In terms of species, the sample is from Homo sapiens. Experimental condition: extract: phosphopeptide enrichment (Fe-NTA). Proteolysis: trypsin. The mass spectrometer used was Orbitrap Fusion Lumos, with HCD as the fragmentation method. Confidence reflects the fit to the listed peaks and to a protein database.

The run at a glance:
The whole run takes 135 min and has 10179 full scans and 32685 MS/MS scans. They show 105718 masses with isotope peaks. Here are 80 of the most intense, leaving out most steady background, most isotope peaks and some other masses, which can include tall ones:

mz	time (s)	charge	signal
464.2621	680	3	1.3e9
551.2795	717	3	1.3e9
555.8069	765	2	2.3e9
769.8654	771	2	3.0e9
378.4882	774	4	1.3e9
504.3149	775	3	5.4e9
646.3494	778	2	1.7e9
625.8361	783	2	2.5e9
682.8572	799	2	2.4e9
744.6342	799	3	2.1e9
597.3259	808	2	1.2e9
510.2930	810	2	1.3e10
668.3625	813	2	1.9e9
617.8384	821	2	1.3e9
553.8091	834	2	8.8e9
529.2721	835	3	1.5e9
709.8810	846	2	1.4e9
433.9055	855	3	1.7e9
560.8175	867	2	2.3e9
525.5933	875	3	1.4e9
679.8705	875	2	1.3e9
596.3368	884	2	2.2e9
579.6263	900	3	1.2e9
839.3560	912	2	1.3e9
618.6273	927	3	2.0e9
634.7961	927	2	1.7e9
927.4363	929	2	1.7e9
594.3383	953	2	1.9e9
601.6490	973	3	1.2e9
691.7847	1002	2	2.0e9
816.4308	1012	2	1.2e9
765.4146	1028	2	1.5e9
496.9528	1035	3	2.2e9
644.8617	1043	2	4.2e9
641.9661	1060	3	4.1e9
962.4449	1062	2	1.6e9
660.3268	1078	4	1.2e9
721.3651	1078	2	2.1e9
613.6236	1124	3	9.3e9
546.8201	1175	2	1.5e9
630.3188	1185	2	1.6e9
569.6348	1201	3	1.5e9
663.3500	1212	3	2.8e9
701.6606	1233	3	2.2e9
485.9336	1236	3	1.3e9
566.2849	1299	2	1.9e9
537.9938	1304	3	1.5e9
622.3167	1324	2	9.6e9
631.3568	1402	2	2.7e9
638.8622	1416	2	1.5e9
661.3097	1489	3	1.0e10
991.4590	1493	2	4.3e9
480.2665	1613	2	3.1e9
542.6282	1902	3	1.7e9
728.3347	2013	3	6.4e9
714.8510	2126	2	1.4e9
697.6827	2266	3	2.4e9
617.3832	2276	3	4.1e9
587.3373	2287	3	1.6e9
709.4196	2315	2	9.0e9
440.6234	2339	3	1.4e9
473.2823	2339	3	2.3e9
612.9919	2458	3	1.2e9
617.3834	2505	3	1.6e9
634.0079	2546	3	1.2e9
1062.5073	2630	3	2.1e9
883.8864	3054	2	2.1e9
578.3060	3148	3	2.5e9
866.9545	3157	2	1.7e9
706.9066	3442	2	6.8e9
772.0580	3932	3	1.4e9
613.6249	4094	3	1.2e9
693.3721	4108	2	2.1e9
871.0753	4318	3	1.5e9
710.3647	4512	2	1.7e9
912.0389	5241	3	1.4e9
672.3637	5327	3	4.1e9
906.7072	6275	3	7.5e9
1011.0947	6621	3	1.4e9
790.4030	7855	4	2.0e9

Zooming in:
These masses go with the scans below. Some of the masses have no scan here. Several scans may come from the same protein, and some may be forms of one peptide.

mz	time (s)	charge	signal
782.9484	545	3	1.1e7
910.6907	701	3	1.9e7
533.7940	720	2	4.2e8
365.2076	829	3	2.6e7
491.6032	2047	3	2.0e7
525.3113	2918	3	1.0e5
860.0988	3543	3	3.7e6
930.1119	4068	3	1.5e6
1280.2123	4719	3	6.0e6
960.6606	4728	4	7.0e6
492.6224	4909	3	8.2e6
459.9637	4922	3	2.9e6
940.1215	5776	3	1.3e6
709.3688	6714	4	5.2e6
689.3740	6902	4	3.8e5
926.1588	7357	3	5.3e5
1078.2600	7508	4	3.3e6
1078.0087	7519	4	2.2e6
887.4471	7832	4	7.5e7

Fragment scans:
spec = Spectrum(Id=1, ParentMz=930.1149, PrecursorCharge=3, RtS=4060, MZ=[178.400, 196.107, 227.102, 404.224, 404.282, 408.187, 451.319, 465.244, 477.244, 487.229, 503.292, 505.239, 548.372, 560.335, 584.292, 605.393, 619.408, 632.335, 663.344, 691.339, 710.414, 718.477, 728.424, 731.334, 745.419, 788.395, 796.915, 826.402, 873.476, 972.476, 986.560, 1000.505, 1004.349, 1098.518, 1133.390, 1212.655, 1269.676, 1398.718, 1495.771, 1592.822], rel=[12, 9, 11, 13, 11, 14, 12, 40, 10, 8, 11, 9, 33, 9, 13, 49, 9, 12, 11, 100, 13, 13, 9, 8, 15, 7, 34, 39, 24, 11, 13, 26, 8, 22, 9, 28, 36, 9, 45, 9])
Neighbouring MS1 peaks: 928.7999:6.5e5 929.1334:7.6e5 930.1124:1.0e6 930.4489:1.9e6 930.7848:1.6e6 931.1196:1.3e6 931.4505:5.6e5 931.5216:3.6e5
Assignments: 404.22 is y3 +TQR, 503.29 is y4 +V, 632.34 is y5 +E, 745.42 is y6 +L, 873.48 is y7 +Q, 986.56 is y8 +I, 1212.66 is y10 +PE, 1269.68 is y11 +G, 1398.72 is y12 +E, 1495.77 is y13 +P, 1592.82 is y14 +P, 796.92 is y14++, 465.24 is b1 +(tmtpro)-C(cam), 691.34 is b3 +PE, 788.40 is b4 +P, 972.48 is b6 +PS, 1000.51 is y19-H3PO4++, 1098.52 is b8-H3PO4, 663.34 is a3, 227.10 is int. PE
Match: (tmtpro)-C(cam)PEPPSGS(ph)PPEGPEIQLEVTQR [highly likely, 95%]

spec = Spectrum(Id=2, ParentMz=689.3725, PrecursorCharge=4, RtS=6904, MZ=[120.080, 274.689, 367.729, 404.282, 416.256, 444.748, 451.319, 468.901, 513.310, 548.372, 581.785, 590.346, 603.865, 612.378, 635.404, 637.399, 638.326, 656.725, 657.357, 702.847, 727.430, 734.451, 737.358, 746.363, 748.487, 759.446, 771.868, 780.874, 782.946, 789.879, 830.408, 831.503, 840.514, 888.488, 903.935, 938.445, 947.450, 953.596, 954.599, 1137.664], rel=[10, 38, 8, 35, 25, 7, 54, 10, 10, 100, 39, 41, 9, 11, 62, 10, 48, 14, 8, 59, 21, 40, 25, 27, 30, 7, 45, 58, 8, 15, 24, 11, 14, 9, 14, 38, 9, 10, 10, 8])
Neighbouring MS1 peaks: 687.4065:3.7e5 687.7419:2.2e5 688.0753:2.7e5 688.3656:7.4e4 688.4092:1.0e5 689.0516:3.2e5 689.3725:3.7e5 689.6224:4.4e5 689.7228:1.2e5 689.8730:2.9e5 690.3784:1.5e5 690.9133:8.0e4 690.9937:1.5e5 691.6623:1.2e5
Assignments: 451.32 is y1 +K(tmtpro), 548.37 is y2 +P, 274.69 is y2++, 635.40 is y3 +S, 748.49 is y4 +I, 513.31 is b2 +(tmtpro)-AH, 612.38 is b3 +V, 759.45 is b4 +F, 888.49 is b5 +E, 444.75 is b5++, 581.79 is b7++ +C(cam)N, 638.33 is b8++ +L, 702.85 is b9++ +E, 746.36 is b10++ +S, 789.88 is b11++ +S, 903.94 is b13++ +VE, 947.45 is b14++ +S, 737.36 is b10-H2O++, 780.87 is b11-H2O++, 830.41 is b12-H2O++, 938.45 is b14-H2O++, 120.08 is F immonium
Match: (tmtpro)-AHVFEC(cam)NLESSVESIISPK(tmtpro) [almost certain, 99%]

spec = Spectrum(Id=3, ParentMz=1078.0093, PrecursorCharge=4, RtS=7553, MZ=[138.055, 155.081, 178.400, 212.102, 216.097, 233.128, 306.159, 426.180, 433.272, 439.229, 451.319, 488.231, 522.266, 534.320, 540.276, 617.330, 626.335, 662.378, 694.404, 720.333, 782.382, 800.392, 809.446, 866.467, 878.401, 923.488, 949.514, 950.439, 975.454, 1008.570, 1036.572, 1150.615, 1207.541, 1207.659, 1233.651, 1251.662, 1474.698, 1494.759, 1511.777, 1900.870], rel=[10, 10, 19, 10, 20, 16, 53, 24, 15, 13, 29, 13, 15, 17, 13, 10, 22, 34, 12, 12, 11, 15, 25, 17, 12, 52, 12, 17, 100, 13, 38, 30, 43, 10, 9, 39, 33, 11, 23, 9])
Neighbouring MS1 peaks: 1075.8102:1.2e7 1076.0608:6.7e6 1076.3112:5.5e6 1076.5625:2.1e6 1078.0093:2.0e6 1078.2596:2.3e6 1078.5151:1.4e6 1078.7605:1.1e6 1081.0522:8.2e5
Assignments: 306.16 is y2 +MR, 720.33 is y6, 878.40 is y8 +GT, 975.45 is y9 +P, 488.23 is y9++, 1207.54 is y11 +MT, 1474.70 is y14 +PGL, 433.27 is b1 +(tmtpro)-Q, 534.32 is b2 +T, 662.38 is b3 +Q, 809.45 is b4 +F, 866.47 is b5 +G, 923.49 is b6 +G, 1036.57 is b7 +L, 1150.62 is b8 +N, 1251.66 is b9 +T, 1511.78 is b11 +PY, 950.44 is y19-H3PO4++, 1233.65 is b9-H2O, 1494.76 is b11-NH3, 155.08 is int. PG, 212.10 is int. PGG, 216.10 is int. NT, 439.23 is int. PGGLN, 540.28 is int. PGGLNT
Match: (tmtpro)-QTQFGGLNTPYPGGLNTPYPGGMT(ph)PGLMTPGTGELDMR selected as M+1 [highly likely, 90%]

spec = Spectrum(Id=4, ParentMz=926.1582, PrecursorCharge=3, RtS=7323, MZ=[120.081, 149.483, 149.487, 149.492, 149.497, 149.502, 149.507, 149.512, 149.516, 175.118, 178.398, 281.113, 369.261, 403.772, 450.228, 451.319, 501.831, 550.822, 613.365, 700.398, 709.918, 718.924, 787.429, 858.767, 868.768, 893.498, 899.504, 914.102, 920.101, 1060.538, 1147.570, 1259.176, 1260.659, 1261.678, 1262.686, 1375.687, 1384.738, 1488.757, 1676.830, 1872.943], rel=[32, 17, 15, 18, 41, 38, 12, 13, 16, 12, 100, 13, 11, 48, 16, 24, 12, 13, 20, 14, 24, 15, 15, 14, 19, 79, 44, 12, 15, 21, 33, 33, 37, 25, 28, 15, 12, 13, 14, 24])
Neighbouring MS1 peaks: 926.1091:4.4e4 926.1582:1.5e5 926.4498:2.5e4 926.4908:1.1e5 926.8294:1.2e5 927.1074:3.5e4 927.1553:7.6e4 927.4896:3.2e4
Assignments: 175.12 is y1 +R, 613.37 is y5, 700.40 is y6 +S, 787.43 is y7 +S, 1060.54 is y9 +SW, 1147.57 is y10 +S, 1260.66 is y11 +L, 1375.69 is y12 +D, 1488.76 is y13 +L, 1676.83 is y15 +GM, 1872.94 is y17 +PV, 369.26 is b1++ +(tmtpro)-K(tmtpro), 550.82 is b4++ +S(ph)PV, 403.77 is b2-H3PO4++, 501.83 is b4-H3PO4++, 709.92 is b8-H3PO4++, 893.50 is parent-H3PO4+++
Match: (tmtpro)-K(tmtpro)S(ph)PVGMLDLSSWSSPEVLR [almost certain, 99%]

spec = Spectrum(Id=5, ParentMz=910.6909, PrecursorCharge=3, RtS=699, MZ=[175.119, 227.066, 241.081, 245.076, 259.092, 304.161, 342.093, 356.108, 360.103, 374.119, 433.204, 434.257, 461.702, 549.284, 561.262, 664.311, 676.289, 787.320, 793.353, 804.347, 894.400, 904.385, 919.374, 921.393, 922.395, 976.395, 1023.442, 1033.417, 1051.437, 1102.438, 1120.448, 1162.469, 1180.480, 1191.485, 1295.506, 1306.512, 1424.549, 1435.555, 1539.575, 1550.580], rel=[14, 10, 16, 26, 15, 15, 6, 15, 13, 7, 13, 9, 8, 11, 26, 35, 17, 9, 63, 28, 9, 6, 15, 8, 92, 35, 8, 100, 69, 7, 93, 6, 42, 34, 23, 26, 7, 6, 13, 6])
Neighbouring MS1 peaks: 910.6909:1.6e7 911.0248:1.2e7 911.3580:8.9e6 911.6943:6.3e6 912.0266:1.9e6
Assignments: 175.12 is y1 +R, 304.16 is y2 +E, 433.20 is y3 +E, 561.26 is y4 +Q, 676.29 is y5 +D, 804.35 is y6 +Q, 919.37 is y7 +D, 976.40 is y8 +G, 1033.42 is y9 +G, 1120.45 is y10 +S, 1191.49 is y11 +A, 1306.51 is y12 +D, 1435.56 is y13 +E, 1550.58 is y14 +D, 434.26 is b1 +(tmtpro)-E, 549.28 is b2 +D, 664.31 is b3 +D, 793.35 is b4 +E, 922.40 is b5 +E, 1051.44 is b6 +E, 1180.48 is b7 +E, 1295.51 is b8 +D, 1424.55 is b9 +E, 1539.58 is b10 +D, 787.32 is y6-NH3, 1102.44 is y10-H2O, 904.39 is b5-H2O, 1162.47 is b7-H2O, 894.40 is a5, 1023.44 is a6, 227.07 is int. DE-H2O, 241.08 is int. EE-H2O, 245.08 is int. DE, 259.09 is int. EE, 342.09 is int. DDE-H2O, 356.11 is int. DEE-H2O, 360.10 is int. DDE, 374.12 is int. DEE
Match: (tmtpro)-EDDEEEEDEDASGGDQDQEER [almost certain, 99%]

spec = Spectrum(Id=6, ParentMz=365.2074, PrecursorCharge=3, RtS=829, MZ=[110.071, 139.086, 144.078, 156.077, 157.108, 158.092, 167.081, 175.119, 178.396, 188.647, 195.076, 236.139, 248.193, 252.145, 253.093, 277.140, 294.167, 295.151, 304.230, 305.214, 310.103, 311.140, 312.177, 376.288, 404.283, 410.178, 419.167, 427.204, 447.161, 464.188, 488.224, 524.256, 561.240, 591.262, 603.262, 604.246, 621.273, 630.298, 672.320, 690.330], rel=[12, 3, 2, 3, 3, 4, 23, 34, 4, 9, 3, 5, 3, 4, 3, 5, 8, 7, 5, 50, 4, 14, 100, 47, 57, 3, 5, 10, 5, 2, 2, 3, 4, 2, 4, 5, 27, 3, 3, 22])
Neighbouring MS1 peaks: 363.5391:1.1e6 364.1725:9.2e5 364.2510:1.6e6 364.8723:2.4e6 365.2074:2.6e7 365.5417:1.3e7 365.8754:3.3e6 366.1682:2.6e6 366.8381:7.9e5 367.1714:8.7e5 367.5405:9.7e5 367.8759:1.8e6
Assignments: 175.12 is y1 +R, 312.18 is y2 +H, 427.20 is y3 +D, 524.26 is y4 +P, 690.33 is y6 +PS(-h2o), 404.28 is b1 +(tmtpro)-V, 157.11 is y1-H2O, 158.09 is y1-NH3, 294.17 is y2-H2O, 295.15 is y2-NH3, 410.18 is y3-NH3, 672.32 is y6-H2O, 376.29 is a1, 139.09 is int. PS(-h2o)-CO, 167.08 is int. PS(-h2o), 253.09 is int. DH, 419.17 is int. S(-h2o)PDH, 110.07 is H immonium, 305.21 is whole tag
Match: (tmtpro)-VPS(-h2o)PDHR [highly likely, 90%]

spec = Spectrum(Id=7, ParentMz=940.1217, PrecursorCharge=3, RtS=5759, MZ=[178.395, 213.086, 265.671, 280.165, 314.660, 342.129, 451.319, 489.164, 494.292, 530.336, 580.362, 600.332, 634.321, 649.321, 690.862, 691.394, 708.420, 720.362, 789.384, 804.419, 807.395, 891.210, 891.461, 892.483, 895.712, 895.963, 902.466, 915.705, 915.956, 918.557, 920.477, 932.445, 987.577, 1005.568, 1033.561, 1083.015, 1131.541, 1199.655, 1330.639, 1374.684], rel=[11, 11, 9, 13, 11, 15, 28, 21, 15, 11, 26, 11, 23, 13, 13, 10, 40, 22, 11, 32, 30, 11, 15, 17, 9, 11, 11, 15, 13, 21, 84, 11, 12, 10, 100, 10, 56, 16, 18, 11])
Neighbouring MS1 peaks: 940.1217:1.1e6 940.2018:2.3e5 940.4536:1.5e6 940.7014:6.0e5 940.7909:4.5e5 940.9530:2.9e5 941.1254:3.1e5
Assignments: 451.32 is y1 +K(tmtpro), 580.36 is y2 +E, 708.42 is y3 +Q, 918.56 is y5 +PI, 649.32 is y8++ +PDS(ph), 720.36 is b3 +(tmtpro)-NWD, 807.40 is b4 +S, 920.48 is b5 +L, 1033.56 is b6 +I, 1374.68 is b9 +PDE, 691.39 is y3-NH3, 987.58 is y6-H3PO4, 494.29 is y6-H3PO4++, 1199.66 is y8-H3PO4, 600.33 is y8-H3PO4++, 789.38 is b4-H2O, 902.47 is b5-H2O, 892.48 is a5, 1005.57 is a6, 213.09 is int. PD, 342.13 is int. PDE, 489.16 is int. PDEM(ox)
Match: (tmtpro)-NWDSLIPDEM(ox)PDS(ph)PIQEK(tmtpro) [almost certain, 99%]

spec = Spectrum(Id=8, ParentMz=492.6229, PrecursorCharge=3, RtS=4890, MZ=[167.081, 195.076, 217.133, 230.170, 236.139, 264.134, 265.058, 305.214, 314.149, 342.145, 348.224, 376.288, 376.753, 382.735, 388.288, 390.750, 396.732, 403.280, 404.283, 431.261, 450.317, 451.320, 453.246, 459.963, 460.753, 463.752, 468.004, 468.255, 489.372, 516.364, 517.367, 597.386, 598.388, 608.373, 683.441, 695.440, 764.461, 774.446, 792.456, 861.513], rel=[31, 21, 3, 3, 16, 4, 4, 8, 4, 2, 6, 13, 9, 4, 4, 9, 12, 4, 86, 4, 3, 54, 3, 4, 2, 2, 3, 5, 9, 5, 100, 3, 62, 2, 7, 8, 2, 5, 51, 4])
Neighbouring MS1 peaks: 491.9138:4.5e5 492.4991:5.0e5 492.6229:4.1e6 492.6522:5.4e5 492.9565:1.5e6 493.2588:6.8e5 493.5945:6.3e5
Assignments: 451.32 is y1 +K(tmtpro), 598.39 is y2 +F, 695.44 is y3 +P, 348.22 is y3++, 404.28 is b1 +(tmtpro)-V, 517.37 is b2 +I, 764.46 is y4-H3PO4, 382.74 is y4-H3PO4++, 861.51 is y5-H3PO4, 431.26 is y5-H3PO4++, 683.44 is b4-H3PO4, 376.29 is a1, 489.37 is a2, 459.96 is parent-H3PO4+++, 265.06 is int. PS(ph), 305.21 is whole tag
Match: (tmtpro)-VIPS(ph)PFK(tmtpro) [almost certain, 99%]

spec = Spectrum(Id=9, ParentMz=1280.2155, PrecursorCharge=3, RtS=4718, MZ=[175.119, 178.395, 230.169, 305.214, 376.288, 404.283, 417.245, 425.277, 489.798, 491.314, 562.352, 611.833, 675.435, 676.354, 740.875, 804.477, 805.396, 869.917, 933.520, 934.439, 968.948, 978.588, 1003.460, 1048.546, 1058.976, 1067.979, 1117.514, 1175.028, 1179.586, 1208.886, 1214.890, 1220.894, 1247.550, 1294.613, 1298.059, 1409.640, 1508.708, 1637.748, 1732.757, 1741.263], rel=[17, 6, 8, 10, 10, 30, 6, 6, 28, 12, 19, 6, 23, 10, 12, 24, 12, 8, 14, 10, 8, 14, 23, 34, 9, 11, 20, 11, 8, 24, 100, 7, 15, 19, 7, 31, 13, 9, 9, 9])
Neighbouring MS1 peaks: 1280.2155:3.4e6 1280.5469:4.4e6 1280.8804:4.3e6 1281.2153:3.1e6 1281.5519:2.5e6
Assignments: 175.12 is y1 +R, 417.25 is y3 +LE, 425.28 is y4++ +K(tmtpro), 978.59 is y5 +E, 489.80 is y5++, 611.83 is y7++ +ED, 676.35 is y8++ +E, 740.88 is y9++ +E, 805.40 is y10++ +E, 869.92 is y11++ +E, 934.44 is y12++ +E, 404.28 is b1 +(tmtpro)-V, 491.31 is b2 +S, 562.35 is b3 +A, 675.44 is b4 +L, 804.48 is b5 +E, 933.52 is b6 +E, 1048.55 is b7 +D, 1179.59 is b8 +M, 1294.61 is b9 +D, 1409.64 is b10 +D, 1508.71 is b11 +V, 1637.75 is b12 +E, 968.95 is y13-H3PO4++, 376.29 is a1, 1247.55 is parent-H3PO4+++, 305.21 is whole tag
Match: (tmtpro)-VSALEEDMDDVES(ph)S(ph)EEEEEEDEK(tmtpro)LER [almost certain, 99%]

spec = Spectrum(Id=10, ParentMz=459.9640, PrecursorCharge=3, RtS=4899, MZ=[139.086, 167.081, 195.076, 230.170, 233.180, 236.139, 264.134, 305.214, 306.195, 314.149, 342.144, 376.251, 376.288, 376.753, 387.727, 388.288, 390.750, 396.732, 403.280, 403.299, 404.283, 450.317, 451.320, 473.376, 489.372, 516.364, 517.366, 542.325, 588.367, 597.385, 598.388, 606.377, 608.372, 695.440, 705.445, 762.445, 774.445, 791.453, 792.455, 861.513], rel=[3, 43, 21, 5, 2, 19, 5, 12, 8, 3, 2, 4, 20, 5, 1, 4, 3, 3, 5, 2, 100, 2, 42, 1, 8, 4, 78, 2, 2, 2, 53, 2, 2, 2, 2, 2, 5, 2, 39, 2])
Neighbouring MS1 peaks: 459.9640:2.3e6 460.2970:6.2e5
Compared with scan 8, the neutral mass is about 97.98 Da lighter. Shared peaks include that scan's b1, b2, y1, y2 and y3.
Assignments: 451.32 is y1 +K(tmtpro), 598.39 is y2 +F, 695.44 is y3 +P, 861.51 is y5 +PS(-h2o), 404.28 is b1 +(tmtpro)-V, 517.37 is b2 +I, 376.29 is a1, 489.37 is a2, 139.09 is int. PS(-h2o)-CO, 167.08 is int. PS(-h2o), 264.13 is int. PS(-h2o)P, 314.15 is int. S(-h2o)PF, 305.21 is whole tag
Match: (tmtpro)-VIPS(-h2o)PFK(tmtpro) [highly likely, 85%]

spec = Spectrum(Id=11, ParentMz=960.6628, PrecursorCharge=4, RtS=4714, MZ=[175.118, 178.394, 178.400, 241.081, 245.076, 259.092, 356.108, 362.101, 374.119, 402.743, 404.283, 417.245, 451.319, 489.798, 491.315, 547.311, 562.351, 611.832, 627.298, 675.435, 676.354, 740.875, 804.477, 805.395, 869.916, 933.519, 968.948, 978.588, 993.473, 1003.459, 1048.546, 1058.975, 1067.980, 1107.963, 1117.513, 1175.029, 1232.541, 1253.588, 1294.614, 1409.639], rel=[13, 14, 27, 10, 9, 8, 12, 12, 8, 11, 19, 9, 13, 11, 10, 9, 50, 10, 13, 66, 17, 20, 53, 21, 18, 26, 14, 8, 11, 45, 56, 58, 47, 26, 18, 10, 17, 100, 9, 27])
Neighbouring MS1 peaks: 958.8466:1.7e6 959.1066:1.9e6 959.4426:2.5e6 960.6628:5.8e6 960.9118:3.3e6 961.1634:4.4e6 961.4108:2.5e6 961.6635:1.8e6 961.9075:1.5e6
Assignments: 175.12 is y1 +R, 417.25 is y3 +LE, 978.59 is y5 +EK(tmtpro), 489.80 is y5++, 547.31 is y6++ +D, 611.83 is y7++ +E, 676.35 is y8++ +E, 740.88 is y9++ +E, 805.40 is y10++ +E, 869.92 is y11++ +E, 404.28 is b1 +(tmtpro)-V, 491.32 is b2 +S, 562.35 is b3 +A, 675.44 is b4 +L, 804.48 is b5 +E, 933.52 is b6 +E, 1048.55 is b7 +D, 1294.61 is b9 +MD, 1409.64 is b10 +D, 968.95 is y13-H3PO4++, 241.08 is int. EE-H2O, 245.08 is int. ED, 259.09 is int. EE, 356.11 is int. EED-H2O, 362.10 is int. DMD, 374.12 is int. EED
Match: (tmtpro)-VSALEEDMDDVES(ph)S(ph)EEEEEEDEK(tmtpro)LER selected as M+1 [almost certain, 99%]

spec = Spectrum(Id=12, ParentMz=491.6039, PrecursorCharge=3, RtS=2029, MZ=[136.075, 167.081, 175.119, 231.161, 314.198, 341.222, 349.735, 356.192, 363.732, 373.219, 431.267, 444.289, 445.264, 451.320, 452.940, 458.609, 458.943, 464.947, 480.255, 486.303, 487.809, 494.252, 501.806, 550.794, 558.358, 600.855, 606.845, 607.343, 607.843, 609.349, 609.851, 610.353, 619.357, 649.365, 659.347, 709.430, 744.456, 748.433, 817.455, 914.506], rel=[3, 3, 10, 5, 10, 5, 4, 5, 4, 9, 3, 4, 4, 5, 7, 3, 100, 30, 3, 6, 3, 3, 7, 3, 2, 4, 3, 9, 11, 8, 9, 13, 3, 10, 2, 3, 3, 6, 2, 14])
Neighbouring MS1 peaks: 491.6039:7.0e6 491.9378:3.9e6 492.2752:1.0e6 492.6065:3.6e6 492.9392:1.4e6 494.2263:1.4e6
Assignments: 175.12 is y1 +R, 373.22 is y3 +PT, 486.30 is y4 +L, 649.37 is y5 +Y, 748.43 is y6 +V, 231.16 is b1++ +(tmtpro)-R, 494.25 is b5++, 550.79 is b6++ +L, 356.19 is y3-NH3, 817.46 is y7-H3PO4, 914.51 is y8-H3PO4, 314.20 is b3-H3PO4++, 363.73 is b4-H3PO4++, 445.26 is b5-H3PO4++, 501.81 is b6-H3PO4++, 600.86 is b8-H3PO4++, 458.94 is parent-H3PO4+++, 136.08 is Y immonium
Match: (tmtpro)-RPS(ph)VYLPTR [almost certain, 99%]

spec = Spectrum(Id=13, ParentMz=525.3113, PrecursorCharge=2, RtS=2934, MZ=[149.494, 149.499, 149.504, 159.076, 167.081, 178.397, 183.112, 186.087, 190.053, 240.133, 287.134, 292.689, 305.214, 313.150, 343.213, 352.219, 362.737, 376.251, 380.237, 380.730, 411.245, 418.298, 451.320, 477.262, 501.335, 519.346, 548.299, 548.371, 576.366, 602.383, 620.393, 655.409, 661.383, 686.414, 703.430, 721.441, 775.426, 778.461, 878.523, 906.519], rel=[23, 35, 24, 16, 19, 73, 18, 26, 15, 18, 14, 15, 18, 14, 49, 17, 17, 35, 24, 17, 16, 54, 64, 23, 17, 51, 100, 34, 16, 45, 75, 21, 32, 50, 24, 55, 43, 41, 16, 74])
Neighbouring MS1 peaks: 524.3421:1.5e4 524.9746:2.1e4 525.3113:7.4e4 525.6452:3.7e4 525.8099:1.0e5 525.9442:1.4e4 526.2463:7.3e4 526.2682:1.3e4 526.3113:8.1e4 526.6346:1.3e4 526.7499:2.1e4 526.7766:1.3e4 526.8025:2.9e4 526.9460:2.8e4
Assignments: no assignments
Match: unidentified

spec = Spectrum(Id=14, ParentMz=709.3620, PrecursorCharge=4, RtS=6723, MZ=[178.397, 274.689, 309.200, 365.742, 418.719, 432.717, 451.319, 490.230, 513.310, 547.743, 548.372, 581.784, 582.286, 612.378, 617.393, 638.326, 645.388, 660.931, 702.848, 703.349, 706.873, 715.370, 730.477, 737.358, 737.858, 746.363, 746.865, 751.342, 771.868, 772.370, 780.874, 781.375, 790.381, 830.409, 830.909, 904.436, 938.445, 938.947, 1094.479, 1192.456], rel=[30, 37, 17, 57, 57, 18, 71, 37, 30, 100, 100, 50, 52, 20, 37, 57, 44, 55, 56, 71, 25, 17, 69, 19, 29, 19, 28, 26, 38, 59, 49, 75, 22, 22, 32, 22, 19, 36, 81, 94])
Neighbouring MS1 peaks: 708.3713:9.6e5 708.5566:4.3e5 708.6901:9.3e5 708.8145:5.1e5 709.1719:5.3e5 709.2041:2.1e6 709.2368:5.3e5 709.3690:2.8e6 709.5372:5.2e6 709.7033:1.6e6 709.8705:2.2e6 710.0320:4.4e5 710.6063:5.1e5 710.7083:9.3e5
Compared with scan 2, this peptide measures about 79.96 Da heavier. Shared peaks include scan 2's b3, b7++, b8++, b9++, b10++, y1, y2 and y2++. Moved by the same mass: that scan's y3 to 715.37.
Assignments: 451.32 is y1 +K(tmtpro), 548.37 is y2 +P, 274.69 is y2++, 715.37 is y3 +S(ph), 513.31 is b2 +(tmtpro)-AH, 612.38 is b3 +V, 581.78 is b7++, 638.33 is b8++ +L, 702.85 is b9++ +E, 746.36 is b10++ +S, 617.39 is y3-H3PO4, 309.20 is y3-H3PO4++, 730.48 is y4-H3PO4, 365.74 is y4-H3PO4++, 706.87 is y10-H2O++, 737.36 is b10-H2O++, 780.87 is b11-H2O++, 830.41 is b12-H2O++, 938.45 is b14-H2O++, 582.29 is b7++ 13C, 703.35 is b9++ 13C, 737.86 is b10-H2O++ 13C, 746.87 is b10++ 13C, 781.38 is b11-H2O++ 13C, 830.91 is b12-H2O++ 13C, 938.95 is b14-H2O++ 13C
Match: (tmtpro)-AHVFEC(cam)NLESSVESIIS(ph)PK(tmtpro) [almost certain, 99%]

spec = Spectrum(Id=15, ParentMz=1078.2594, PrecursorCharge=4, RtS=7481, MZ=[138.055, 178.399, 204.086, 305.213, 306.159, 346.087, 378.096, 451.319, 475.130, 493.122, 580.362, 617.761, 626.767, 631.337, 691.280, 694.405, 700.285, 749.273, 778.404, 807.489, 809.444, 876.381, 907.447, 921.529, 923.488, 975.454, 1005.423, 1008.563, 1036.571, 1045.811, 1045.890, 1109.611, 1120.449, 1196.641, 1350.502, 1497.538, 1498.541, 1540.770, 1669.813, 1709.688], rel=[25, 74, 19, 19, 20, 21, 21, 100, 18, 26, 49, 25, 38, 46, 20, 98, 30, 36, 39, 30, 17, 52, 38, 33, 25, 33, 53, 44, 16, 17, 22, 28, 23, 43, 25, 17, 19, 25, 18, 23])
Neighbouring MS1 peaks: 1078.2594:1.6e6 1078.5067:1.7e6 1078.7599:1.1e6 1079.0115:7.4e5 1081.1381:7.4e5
Assignments: 451.32 is y1 +K(tmtpro), 580.36 is y2 +E, 694.41 is y3 +N, 807.49 is y4 +L, 921.53 is y5 +N, 1008.56 is y6 +S, 1109.61 is y7 +T, 1196.64 is y8 +S, 1540.77 is y11 +SEQ, 1669.81 is y12 +E, 876.38 is b5, 1005.42 is b6 +E, 1120.45 is b7 +D, 1350.50 is b9 +DD, 1497.54 is b10 +M(ox), 1709.69 is b12 +LV, 631.34 is b4-H3PO4, 778.40 is b5-H3PO4, 907.45 is b6-H3PO4, 346.09 is int. DDD, 378.10 is int. DDM(ox), 475.13 is int. EDDD, 493.12 is int. DDDM(ox), 305.21 is whole tag, 1498.54 is b10 13C
Match: (tmtpro)-EGS(ph)AFEDDDM(ox)LVSTTTSNLLLESEQSTSNLNEK(tmtpro) selected as M+1 [highly likely, 95%]

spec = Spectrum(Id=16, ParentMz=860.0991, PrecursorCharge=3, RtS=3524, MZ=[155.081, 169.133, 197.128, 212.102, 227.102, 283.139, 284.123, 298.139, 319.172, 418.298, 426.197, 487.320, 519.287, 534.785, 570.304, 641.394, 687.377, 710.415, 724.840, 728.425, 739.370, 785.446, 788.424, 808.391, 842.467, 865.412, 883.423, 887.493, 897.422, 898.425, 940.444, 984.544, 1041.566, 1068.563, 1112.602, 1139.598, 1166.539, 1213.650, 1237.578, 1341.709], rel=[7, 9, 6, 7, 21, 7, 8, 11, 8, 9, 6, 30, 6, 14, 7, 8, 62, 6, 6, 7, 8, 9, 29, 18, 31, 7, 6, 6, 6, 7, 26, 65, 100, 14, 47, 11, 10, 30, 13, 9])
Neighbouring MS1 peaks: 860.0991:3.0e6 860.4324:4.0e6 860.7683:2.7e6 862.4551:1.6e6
Assignments: 319.17 is y3 +SGR, 519.29 is y5 +SI, 687.38 is y7 +PA, 788.42 is y8 +T, 887.49 is y9 +V, 984.54 is y10 +P, 1041.57 is y11 +G, 1112.60 is y12 +A, 1213.65 is y13 +T, 1341.71 is y14 +Q, 418.30 is b1 +(tmtpro)-L, 739.37 is b4 +S(ph)PG, 883.42 is b6 +SG, 940.44 is b7 +G, 1166.54 is b9 +PE, 1237.58 is b10 +A, 487.32 is b2-H3PO4, 641.39 is b4-H3PO4, 728.43 is b5-H3PO4, 808.39 is b5-H2O, 785.45 is b6-H3PO4, 865.41 is b6-H2O, 842.47 is b7-H3PO4, 1068.56 is b9-H3PO4, 1139.60 is b10-H3PO4, 155.08 is int. PG, 169.13 is int. PV-CO, 197.13 is int. PV, 212.10 is int. GGP, 227.10 is int. PE, 284.12 is int. GPE, 298.14 is int. PEA, 426.20 is int. PEAQ
Match: (tmtpro)-LS(ph)PGSGGPEAQTAGPVTPASISGR [almost certain, 99%]

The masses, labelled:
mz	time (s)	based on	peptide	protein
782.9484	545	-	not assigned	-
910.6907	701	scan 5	(tmtpro)-EDDEEEEDEDASGGDQDQEER	RAD21
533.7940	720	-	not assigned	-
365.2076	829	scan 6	(tmtpro)-VPS(-h2o)PDHR	PRPF38A
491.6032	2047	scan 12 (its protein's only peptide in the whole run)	(tmtpro)-RPS(ph)VYLPTR	DDA1 (rests on one peptide)
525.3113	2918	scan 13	not assigned	-
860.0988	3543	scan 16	(tmtpro)-LS(ph)PGSGGPEAQTAGPVTPASISGR	PCNT
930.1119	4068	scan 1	(tmtpro)-C(cam)PEPPSGS(ph)PPEGPEIQLEVTQR	PCNT
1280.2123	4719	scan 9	(tmtpro)-VSALEEDMDDVES(ph)S(ph)EEEEEEDEK(tmtpro)LER	PRPF38A
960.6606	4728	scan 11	(tmtpro)-VSALEEDMDDVES(ph)S(ph)EEEEEEDEK(tmtpro)LER selected as M+1	PRPF38A
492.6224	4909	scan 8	(tmtpro)-VIPS(ph)PFK(tmtpro)	SHMT2
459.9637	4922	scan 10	(tmtpro)-VIPS(-h2o)PFK(tmtpro)	SHMT2
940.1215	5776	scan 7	(tmtpro)-NWDSLIPDEM(ox)PDS(ph)PIQEK(tmtpro)	PCNT
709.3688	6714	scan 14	(tmtpro)-AHVFEC(cam)NLESSVESIIS(ph)PK(tmtpro)	RAD21
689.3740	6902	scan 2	(tmtpro)-AHVFEC(cam)NLESSVESIISPK(tmtpro)	RAD21
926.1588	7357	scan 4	(tmtpro)-K(tmtpro)S(ph)PVGMLDLSSWSSPEVLR	PCNT
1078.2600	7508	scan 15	(tmtpro)-EGS(ph)AFEDDDM(ox)LVSTTTSNLLLESEQSTSNLNEK(tmtpro) selected as M+1	RAD21
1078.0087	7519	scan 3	(tmtpro)-QTQFGGLNTPYPGGLNTPYPGGMT(ph)PGLMTPGTGELDMR selected as M+1	PRPF6
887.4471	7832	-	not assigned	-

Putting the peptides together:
- Scans 1, 4, 7 and 16: 4 peptides of Pericentrin (PCNT, O95613). These scans cover residues 1625-1646, 2165-2182, 2213-2231 and 2351-2374 of its 3336 residues.
- Scans 2, 5, 14 and 15: 3 peptides of Double-strand-break repair protein rad21 homolog (RAD21, O60216). These scans cover residues 30-48, 173-205 and 534-554 of its 631 residues.
- Scans 6, 9 and 11: 2 peptides of Pre-mRNA-splicing factor 38A (PRPF38A, Q8NAV1). These scans cover residues 181-213 of its 312 residues.